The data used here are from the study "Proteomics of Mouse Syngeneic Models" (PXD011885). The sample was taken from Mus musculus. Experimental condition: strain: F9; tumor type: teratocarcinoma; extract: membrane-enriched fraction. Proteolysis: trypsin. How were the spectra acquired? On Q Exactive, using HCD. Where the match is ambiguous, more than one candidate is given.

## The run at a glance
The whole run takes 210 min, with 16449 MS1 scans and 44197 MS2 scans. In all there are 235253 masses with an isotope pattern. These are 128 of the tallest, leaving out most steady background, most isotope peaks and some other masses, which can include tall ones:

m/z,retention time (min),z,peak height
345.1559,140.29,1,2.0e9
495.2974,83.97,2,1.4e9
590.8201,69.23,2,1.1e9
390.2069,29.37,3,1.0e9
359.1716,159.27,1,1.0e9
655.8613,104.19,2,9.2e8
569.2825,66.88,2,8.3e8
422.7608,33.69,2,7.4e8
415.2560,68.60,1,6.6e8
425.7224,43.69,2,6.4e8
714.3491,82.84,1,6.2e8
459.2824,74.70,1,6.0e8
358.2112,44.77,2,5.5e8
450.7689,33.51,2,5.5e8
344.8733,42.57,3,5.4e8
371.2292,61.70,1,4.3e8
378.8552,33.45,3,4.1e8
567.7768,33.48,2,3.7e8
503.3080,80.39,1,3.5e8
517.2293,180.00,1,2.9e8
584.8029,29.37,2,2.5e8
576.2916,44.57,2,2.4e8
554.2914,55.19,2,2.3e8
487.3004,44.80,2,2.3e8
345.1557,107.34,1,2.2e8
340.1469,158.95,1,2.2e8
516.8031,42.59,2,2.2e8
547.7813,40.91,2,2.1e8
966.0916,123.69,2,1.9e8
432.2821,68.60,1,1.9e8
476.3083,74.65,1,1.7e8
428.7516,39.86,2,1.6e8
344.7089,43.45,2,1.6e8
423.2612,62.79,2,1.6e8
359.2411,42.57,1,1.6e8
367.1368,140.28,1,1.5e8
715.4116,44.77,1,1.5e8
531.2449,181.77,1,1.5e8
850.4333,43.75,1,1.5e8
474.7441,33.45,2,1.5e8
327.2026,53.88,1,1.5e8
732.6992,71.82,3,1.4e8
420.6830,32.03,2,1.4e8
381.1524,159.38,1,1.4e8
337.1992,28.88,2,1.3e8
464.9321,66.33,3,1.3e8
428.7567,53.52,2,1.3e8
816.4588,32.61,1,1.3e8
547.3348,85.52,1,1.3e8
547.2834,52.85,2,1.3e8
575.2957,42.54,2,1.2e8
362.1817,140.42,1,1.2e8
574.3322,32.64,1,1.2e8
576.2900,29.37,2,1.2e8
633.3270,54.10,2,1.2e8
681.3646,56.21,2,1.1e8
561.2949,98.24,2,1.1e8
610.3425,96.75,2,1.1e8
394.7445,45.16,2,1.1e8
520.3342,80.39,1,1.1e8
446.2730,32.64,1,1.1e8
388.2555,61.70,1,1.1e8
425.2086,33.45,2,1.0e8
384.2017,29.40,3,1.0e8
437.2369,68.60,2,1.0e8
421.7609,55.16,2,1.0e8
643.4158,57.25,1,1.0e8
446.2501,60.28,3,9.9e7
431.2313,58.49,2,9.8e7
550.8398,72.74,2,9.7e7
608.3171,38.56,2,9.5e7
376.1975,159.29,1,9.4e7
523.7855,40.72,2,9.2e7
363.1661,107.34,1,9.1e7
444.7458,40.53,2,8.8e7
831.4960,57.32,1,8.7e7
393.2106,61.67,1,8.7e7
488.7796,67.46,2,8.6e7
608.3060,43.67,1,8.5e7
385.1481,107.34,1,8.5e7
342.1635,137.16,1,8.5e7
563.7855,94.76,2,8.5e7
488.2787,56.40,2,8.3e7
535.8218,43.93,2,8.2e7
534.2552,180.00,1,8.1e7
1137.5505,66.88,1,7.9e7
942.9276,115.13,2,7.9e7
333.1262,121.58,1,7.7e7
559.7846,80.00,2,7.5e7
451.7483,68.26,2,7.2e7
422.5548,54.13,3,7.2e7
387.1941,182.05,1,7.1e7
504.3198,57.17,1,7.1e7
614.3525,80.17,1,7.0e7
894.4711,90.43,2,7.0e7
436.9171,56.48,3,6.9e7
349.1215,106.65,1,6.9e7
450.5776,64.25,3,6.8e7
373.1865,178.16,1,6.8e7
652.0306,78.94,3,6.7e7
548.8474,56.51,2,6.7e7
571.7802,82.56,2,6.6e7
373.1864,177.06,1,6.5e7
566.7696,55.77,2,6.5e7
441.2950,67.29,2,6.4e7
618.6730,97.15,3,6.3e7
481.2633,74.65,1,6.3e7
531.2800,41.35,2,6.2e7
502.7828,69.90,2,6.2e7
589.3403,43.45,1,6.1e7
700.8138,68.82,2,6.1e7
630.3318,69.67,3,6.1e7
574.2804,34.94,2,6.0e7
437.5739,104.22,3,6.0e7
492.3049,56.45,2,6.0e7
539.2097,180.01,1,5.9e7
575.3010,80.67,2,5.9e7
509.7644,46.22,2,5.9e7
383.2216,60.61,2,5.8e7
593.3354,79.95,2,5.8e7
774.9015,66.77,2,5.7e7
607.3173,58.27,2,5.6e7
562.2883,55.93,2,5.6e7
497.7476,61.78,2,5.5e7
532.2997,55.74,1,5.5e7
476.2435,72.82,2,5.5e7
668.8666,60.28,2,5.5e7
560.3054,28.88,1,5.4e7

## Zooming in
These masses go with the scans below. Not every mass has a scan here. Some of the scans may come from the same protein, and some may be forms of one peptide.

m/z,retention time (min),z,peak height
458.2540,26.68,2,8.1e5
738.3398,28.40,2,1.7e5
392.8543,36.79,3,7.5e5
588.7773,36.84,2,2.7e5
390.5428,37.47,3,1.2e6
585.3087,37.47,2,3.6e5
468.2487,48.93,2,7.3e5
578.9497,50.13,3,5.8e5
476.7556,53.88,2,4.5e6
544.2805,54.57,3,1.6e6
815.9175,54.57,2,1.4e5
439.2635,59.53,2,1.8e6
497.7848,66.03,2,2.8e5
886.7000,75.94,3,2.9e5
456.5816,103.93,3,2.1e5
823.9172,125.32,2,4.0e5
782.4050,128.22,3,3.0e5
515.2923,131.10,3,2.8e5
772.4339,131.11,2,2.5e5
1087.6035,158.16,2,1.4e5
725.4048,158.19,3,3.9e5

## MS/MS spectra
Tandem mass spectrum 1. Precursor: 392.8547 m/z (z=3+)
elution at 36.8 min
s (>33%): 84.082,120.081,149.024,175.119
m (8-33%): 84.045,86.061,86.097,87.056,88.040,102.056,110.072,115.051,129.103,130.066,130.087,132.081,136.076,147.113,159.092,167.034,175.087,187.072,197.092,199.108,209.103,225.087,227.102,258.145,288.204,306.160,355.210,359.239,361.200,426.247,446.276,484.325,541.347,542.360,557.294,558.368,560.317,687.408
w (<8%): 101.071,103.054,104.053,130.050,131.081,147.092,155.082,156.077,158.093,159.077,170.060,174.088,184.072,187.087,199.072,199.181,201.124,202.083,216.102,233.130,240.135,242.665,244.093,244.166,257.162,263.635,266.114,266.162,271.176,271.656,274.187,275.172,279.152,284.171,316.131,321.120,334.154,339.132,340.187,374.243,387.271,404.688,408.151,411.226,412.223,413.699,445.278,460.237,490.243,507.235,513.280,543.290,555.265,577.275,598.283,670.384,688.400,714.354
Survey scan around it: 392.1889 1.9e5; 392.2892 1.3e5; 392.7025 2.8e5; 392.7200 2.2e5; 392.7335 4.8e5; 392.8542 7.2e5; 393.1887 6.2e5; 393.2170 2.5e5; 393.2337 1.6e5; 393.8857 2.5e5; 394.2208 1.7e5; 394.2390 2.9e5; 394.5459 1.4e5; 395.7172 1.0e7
Best hit: FWESNSAAHK (confident, 99%)
Peaks accounted for:
m/z 84.05: imm E-H2O
m/z 84.08: imm K-NH3
m/z 87.06: imm N
m/z 102.06: imm E
m/z 110.07: imm H
m/z 120.08: imm F
m/z 129.10: y1-H2O
m/z 130.09: y1-NH3
m/z 147.11: y1
m/z 159.09: imm W
m/z 266.16: y2-H2O
m/z 284.17: y2
m/z 306.16: a2
m/z 334.15: b2
m/z 355.21: y3
m/z 426.25: y4
m/z 513.28: y5
m/z 714.35: y7

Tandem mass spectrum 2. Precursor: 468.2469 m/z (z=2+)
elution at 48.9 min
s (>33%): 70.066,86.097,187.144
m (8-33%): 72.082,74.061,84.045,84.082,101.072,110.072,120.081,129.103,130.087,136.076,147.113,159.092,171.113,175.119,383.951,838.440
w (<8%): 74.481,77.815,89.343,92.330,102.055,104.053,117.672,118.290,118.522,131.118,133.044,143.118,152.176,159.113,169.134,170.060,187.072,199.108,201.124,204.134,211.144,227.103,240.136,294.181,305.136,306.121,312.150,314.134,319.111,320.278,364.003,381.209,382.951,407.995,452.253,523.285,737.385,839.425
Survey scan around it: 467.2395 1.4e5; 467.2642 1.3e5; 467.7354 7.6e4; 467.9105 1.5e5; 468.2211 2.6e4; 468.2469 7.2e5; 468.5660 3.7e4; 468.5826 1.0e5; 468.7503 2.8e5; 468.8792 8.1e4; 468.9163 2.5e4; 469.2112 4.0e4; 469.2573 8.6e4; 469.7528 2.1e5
Best hit: PTDVAASFK (confident, 99%)
Peaks accounted for:
m/z 70.07: imm P
m/z 72.08: imm V
m/z 74.06: imm T
m/z 84.08: imm K-NH3
m/z 120.08: imm F
m/z 129.10: y1-H2O
m/z 130.09: y1-NH3
m/z 147.11: y1
m/z 171.11: a2
m/z 199.11: b2
m/z 294.18: y2
m/z 314.13: b3
m/z 381.21: y3
m/z 452.25: y4
m/z 523.29: y5
m/z 737.39: y7
m/z 838.44: y8

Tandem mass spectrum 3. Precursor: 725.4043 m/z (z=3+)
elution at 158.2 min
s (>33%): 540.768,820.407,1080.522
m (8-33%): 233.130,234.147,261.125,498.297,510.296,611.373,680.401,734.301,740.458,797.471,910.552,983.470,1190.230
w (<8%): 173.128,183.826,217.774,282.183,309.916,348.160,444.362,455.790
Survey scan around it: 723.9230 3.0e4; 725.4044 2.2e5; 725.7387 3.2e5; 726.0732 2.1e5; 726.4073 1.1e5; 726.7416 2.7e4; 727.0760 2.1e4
Best hit: LSVLDLVVALAPYSDEAAISK (fairly confident, 90%)
Peaks accounted for:
m/z 173.13: a2
m/z 233.13: int(PY-CO)
m/z 234.15: y2
m/z 261.13: int(PY)
m/z 282.18: b3-H2O
m/z 510.30: b5-H2O
m/z 540.77: y10^2
m/z 740.46: b7
m/z 820.41: y8
m/z 983.47: y9
m/z 1080.52: y10

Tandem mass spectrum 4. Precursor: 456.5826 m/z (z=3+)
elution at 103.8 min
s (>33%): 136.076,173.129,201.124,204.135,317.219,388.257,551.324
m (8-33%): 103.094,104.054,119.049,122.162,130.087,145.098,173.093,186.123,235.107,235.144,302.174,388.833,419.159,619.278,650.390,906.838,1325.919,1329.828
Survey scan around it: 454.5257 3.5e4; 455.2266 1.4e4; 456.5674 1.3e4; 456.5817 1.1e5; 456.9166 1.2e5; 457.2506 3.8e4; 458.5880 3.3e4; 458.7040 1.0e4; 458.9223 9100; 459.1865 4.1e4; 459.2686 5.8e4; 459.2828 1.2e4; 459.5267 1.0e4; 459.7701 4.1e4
Best hit: no confident match

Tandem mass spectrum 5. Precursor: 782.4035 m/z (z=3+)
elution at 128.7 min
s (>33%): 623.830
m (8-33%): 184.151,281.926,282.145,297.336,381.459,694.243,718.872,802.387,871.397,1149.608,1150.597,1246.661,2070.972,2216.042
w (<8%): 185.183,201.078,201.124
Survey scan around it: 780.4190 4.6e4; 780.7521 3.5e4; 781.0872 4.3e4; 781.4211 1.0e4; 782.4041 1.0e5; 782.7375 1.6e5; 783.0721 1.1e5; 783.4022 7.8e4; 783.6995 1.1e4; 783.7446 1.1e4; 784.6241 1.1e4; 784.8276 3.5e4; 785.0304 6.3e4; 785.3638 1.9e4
Best hit: SLIEQC[Carbamidomethyl]SAPLPPSIFMELANK (tentative, 60%)
Peaks accounted for:
m/z 201.12: b2
m/z 282.15: int(PPS)
m/z 623.83: y11^2
m/z 871.40: b8-H2O
m/z 1149.61: y10
m/z 1246.66: y11

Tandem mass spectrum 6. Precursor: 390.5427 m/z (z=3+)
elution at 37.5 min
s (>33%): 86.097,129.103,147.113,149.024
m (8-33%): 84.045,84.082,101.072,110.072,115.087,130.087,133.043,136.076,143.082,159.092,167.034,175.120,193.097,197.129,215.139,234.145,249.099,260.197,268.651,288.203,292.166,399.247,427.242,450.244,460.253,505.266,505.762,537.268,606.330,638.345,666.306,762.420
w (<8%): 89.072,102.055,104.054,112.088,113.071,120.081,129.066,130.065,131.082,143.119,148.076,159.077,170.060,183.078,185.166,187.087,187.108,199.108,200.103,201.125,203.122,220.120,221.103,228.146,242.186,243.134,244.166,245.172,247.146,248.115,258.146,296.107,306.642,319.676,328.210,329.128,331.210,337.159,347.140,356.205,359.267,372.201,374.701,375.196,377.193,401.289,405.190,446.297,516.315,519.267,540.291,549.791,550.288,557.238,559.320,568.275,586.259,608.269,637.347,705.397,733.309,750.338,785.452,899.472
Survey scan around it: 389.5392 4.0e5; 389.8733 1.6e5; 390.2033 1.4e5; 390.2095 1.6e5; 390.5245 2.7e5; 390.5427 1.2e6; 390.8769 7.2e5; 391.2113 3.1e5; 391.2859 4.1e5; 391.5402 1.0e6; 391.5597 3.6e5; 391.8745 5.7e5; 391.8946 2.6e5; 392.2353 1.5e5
Best hit: AAQHGVC[Carbamidomethyl]SVLK (confident, 99%)
Peaks accounted for:
m/z 84.05: imm Q-NH3
m/z 84.08: imm K-NH3
m/z 86.10: imm L/I
m/z 101.07: imm Q
m/z 110.07: imm H
m/z 115.09: a2
m/z 129.10: y1-H2O
m/z 130.09: y1-NH3
m/z 133.04: imm C(cam)
m/z 143.08: b2
m/z 147.11: y1
m/z 215.14: y4-NH3^2
m/z 242.19: y2-H2O
m/z 260.20: y2
m/z 329.13: int(VC[Carbamidomethyl]S-H2O)
m/z 347.14: int(VC[Carbamidomethyl]S)
m/z 359.27: y3
m/z 446.30: y4
m/z 450.24: y8^2
m/z 505.27: y9-H2O^2
m/z 505.76: y9-NH3^2
m/z 549.79: y10^2
m/z 550.29: y10^2 isotope
m/z 606.33: y5
m/z 705.40: y6
m/z 762.42: y7
m/z 899.47: y8

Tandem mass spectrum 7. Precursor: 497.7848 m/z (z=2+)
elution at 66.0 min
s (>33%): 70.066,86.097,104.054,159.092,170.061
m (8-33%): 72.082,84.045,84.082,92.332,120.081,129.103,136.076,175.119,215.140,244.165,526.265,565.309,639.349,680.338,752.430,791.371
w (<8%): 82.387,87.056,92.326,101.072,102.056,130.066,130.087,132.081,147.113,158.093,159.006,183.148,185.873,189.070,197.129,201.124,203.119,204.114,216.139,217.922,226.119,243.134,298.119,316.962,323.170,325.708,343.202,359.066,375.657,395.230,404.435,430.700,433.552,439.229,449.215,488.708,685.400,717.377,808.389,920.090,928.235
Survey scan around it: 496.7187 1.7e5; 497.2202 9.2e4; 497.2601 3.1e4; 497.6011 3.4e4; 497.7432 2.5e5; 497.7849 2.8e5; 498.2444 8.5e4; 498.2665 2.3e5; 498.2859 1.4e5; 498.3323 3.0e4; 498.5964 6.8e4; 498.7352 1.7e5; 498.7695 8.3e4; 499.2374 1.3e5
Best hit: EIIISTYR (confident, 98%)
Peaks accounted for:
m/z 84.05: imm E-H2O
m/z 86.10: imm L/I
m/z 102.06: a1
m/z 136.08: imm Y
m/z 158.09: y1-NH3
m/z 175.12: y1
m/z 215.14: a2
m/z 243.13: b2
m/z 439.23: y3
m/z 526.27: y4
m/z 639.35: y5
m/z 752.43: y6

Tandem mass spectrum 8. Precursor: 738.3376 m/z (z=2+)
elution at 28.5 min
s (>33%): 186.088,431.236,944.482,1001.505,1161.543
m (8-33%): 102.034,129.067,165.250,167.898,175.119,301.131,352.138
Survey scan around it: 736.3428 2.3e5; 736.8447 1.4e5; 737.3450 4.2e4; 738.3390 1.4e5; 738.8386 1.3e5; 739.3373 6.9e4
Best hit: GQEC[Carbamidomethyl]GSQQAVQQR (confident, 99%)
Peaks accounted for:
m/z 175.12: y1
m/z 186.09: b2
m/z 431.24: y3
m/z 944.48: y8
m/z 1001.51: y9
m/z 1161.54: y10

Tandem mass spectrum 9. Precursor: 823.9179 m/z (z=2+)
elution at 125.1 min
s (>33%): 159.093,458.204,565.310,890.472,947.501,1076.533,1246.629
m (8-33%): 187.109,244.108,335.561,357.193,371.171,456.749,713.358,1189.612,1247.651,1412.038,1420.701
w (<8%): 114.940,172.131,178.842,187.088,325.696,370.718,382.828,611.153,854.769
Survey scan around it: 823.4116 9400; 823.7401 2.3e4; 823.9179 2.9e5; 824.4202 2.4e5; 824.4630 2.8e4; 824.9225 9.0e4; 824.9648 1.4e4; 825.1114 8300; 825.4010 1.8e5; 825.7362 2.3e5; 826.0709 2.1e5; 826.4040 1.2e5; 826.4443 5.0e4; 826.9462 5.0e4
Best hit: [Acetyl]-MVGAGISTPSGIPDFR (tentative, 60%)
Peaks accounted for:
m/z 458.20: b5
m/z 1076.53: y10
m/z 1189.61: y11
m/z 1246.63: y12

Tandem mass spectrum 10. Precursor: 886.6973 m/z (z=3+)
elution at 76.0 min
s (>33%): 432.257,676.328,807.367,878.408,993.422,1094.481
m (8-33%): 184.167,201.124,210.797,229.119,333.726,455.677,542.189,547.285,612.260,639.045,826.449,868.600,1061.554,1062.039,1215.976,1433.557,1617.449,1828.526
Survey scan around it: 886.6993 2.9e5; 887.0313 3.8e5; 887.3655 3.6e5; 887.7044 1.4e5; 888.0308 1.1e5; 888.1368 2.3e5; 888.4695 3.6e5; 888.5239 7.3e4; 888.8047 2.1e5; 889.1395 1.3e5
Best hit: VEEEDGTKGEDEDMTDAMEDASVR (fairly confident, 90%)
Peaks accounted for:
m/z 201.12: a2
m/z 229.12: b2
m/z 432.26: y4
m/z 547.29: y5
m/z 676.33: y6
m/z 807.37: y7
m/z 878.41: y8
m/z 1094.48: y10
m/z 1433.56: b13

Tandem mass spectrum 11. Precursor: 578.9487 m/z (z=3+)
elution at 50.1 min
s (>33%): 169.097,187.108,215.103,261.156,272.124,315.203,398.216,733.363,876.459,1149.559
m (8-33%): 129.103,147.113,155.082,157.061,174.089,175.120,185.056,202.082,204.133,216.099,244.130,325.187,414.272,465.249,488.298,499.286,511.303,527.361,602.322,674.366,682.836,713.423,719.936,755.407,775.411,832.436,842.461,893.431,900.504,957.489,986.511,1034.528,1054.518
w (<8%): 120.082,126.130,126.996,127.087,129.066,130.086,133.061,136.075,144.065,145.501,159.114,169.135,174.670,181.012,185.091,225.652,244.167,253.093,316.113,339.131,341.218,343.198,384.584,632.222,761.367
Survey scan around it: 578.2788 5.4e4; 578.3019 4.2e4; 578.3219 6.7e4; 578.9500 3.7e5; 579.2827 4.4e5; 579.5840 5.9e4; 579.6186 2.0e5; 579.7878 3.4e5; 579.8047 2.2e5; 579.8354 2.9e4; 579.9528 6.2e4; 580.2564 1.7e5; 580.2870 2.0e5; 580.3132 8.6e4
Best hit: VDGVSQDGTTTYIHNK (confident, 99%)
Peaks accounted for:
m/z 129.10: y1-H2O
m/z 130.09: y1-NH3
m/z 136.08: imm Y
m/z 147.11: y1
m/z 187.11: a2
m/z 215.10: b2
m/z 244.13: a3
m/z 261.16: y2
m/z 272.12: b3
m/z 398.22: y3
m/z 511.30: y4
m/z 674.37: y5
m/z 682.84: y12^2
m/z 775.41: y6
m/z 876.46: y7
m/z 1034.53: y9
m/z 1149.56: y10
Likely co-fragmented peptide: NSDEADLVPAK/2 at m/z 579.79, with b2 202.08, y3 315.20, y4 414.27, b6 632.22, y7 713.42, y8 842.46, y9 957.49

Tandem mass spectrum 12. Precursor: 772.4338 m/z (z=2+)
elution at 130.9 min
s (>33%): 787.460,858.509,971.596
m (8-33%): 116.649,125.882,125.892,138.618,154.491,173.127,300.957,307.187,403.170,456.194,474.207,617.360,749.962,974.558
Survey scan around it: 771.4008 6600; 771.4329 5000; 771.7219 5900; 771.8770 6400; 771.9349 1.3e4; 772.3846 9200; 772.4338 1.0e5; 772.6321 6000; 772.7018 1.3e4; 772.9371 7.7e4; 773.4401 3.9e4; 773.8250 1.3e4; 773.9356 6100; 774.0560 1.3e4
Best hit: EIC[Carbamidomethyl]AVLAAVTEVIR (fairly confident, 90%)
Peaks accounted for:
m/z 403.17: b3
m/z 456.19: b4-H2O
m/z 474.21: b4
m/z 617.36: y5
m/z 787.46: y7
m/z 858.51: y8
m/z 971.60: y9

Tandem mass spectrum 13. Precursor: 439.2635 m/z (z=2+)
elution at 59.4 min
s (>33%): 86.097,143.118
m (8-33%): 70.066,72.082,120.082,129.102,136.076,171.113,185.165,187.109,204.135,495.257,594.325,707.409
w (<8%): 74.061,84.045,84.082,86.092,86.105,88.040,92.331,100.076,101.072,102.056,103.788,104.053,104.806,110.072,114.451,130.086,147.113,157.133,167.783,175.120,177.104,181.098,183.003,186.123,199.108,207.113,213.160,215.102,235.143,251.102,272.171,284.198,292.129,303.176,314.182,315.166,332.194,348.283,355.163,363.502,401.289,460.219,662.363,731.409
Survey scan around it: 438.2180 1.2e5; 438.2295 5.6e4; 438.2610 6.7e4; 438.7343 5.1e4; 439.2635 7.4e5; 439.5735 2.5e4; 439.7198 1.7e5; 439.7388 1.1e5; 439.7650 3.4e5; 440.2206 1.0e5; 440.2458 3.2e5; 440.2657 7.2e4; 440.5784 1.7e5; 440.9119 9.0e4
Best hit: LGLKFDGK (leaning, 80%)
Peaks accounted for:
m/z 84.08: imm K-NH3
m/z 86.10: imm L/I
m/z 88.04: imm D
m/z 120.08: imm F
m/z 129.10: y1-H2O
m/z 130.09: y1-NH3
m/z 143.12: a2
m/z 147.11: y1
m/z 171.11: b2
m/z 186.12: y2-H2O
m/z 187.11: y2-NH3
m/z 204.14: y2
m/z 284.20: b3
m/z 594.33: y5
m/z 707.41: y6
m/z 731.41: b7

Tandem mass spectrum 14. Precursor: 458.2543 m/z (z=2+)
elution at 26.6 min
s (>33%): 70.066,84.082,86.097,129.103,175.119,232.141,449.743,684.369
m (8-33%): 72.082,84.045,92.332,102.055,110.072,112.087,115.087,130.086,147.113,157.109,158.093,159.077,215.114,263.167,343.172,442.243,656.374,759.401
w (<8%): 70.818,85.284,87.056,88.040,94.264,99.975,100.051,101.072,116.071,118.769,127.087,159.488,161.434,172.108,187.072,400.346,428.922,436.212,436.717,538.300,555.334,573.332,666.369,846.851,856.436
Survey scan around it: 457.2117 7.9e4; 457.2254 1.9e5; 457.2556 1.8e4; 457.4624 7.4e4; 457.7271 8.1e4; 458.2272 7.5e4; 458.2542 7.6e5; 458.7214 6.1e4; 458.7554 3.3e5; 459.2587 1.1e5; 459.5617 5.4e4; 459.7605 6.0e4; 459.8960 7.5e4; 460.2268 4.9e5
Best hit: RGEVLEGR (confident, 99%)
Peaks accounted for:
m/z 72.08: imm V
m/z 84.05: imm E-H2O
m/z 86.10: imm L/I
m/z 102.06: imm E
m/z 112.09: imm R-NH3
m/z 157.11: y1-H2O
m/z 158.09: y1-NH3
m/z 159.08: int(GE-CO)
m/z 175.12: y1
m/z 187.07: int(GE)
m/z 215.11: y2-NH3
m/z 232.14: y2
m/z 343.17: b3
m/z 442.24: b4
m/z 449.74: precursor-NH3^2
m/z 538.30: b5-NH3
m/z 573.33: y5
m/z 656.37: a6
m/z 684.37: b6
m/z 759.40: y7

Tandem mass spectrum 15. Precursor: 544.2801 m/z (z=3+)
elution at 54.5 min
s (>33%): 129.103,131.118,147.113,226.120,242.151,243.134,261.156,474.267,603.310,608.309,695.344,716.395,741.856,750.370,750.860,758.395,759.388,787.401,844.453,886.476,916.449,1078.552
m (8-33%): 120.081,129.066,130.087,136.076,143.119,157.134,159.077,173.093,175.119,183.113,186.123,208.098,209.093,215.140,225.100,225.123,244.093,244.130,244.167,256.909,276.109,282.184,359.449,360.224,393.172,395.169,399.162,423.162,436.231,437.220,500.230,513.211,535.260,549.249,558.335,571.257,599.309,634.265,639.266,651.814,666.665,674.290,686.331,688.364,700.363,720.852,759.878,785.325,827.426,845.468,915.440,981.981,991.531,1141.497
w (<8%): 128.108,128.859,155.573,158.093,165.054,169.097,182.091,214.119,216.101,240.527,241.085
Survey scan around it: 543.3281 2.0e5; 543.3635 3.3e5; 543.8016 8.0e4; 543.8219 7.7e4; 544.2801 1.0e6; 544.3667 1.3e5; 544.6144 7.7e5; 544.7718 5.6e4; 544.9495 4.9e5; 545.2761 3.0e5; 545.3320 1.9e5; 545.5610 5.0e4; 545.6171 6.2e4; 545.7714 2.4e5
Best hit: IQSSHSFQLENVNK (confident, 99%)
Peaks accounted for:
m/z 120.08: imm F
m/z 129.10: y1-H2O
m/z 130.09: y1-NH3
m/z 147.11: y1
m/z 186.12: int(NV-CO)
m/z 214.12: int(NV)
m/z 215.14: int(LE-CO)
m/z 225.10: int(SH)
m/z 225.12: b2-NH3
m/z 242.15: b2
m/z 243.13: int(LE)
m/z 244.09: int(EN)
m/z 244.13: y2-NH3
m/z 261.16: y2
m/z 360.22: y3
m/z 399.16: int(SSHS)
m/z 474.27: y4
m/z 500.23: int(HSFQ)
m/z 535.26: b5-H2O
m/z 599.31: y10-H2O^2
m/z 603.31: y5
m/z 608.31: y10^2
m/z 686.33: y12-H2O^2
m/z 695.34: y12^2
m/z 716.40: y6
m/z 750.37: y13-H2O^2
m/z 750.86: y13-NH3^2
m/z 827.43: y7-NH3
m/z 844.45: y7
m/z 915.44: b8
m/z 991.53: y8
m/z 1078.55: y9

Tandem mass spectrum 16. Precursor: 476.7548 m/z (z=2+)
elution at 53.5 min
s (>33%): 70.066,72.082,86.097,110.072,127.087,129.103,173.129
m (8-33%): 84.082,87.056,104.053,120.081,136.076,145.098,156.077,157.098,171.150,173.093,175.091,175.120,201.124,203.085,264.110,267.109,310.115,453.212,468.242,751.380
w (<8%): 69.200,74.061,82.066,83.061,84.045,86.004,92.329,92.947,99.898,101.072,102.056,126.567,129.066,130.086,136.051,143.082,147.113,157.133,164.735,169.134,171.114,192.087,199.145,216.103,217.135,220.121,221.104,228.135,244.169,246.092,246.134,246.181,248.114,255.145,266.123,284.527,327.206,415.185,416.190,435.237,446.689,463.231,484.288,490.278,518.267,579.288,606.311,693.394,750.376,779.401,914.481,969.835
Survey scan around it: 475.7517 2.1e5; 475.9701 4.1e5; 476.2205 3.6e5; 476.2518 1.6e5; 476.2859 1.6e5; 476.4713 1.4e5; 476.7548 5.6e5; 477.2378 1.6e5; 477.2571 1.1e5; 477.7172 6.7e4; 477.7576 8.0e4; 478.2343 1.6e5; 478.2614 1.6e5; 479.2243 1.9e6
Best hit: unknown

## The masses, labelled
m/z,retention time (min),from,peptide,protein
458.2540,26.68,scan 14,RGEVLEGR,Ogfod3
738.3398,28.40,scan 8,GQEC[Carbamidomethyl]GSQQAVQQR,Pald1
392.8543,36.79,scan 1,FWESNSAAHK,Rrp12
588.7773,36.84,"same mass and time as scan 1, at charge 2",FWESNSAAHK,Rrp12
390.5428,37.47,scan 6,AAQHGVC[Carbamidomethyl]SVLK,Rrp12
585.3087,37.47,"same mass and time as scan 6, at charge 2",AAQHGVC[Carbamidomethyl]SVLK,Rrp12
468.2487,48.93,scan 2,PTDVAASFK,Rrp12
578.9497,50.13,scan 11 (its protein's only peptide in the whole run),VDGVSQDGTTTYIHNK,Tmem181a (rests on one peptide)
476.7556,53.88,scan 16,unlabelled,-
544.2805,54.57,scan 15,IQSSHSFQLENVNK,Golm1
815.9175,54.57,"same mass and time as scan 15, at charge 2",IQSSHSFQLENVNK,Golm1
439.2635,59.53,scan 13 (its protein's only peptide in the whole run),LGLKFDGK (uncertain),"Otulin, if the peptide is right (rests on one peptide)"
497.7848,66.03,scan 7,EIIISTYR,Pald1
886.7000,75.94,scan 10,VEEEDGTKGEDEDMTDAMEDASVR,Rrp12
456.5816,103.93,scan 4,unlabelled,-
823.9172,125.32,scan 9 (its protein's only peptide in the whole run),[Acetyl]-MVGAGISTPSGIPDFR (uncertain),"Sirt3, if the peptide is right (rests on one peptide)"
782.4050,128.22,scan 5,SLIEQC[Carbamidomethyl]SAPLPPSIFMELANK (uncertain),"Fdps, if the peptide is right"
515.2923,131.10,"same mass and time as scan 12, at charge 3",EIC[Carbamidomethyl]AVLAAVTEVIR,Rrp12
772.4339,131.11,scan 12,EIC[Carbamidomethyl]AVLAAVTEVIR,Rrp12
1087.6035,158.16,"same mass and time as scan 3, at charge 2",LSVLDLVVALAPYSDEAAISK,Rrp12
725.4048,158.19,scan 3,LSVLDLVVALAPYSDEAAISK,Rrp12

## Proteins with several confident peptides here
- Scans 1, 2, 3, 6, 10 and 12: 6 peptides of RRP12-like protein (Rrp12, Q6P5B0). These scans cover residues 113-136, 255-265, 634-642, 752-772 and 1164-1187 of its 1295 residues.
- Scans 7 and 8: 2 peptides of Paladin (Pald1, P70261). These scans cover residues 411-423 and 749-756 of its 859 residues.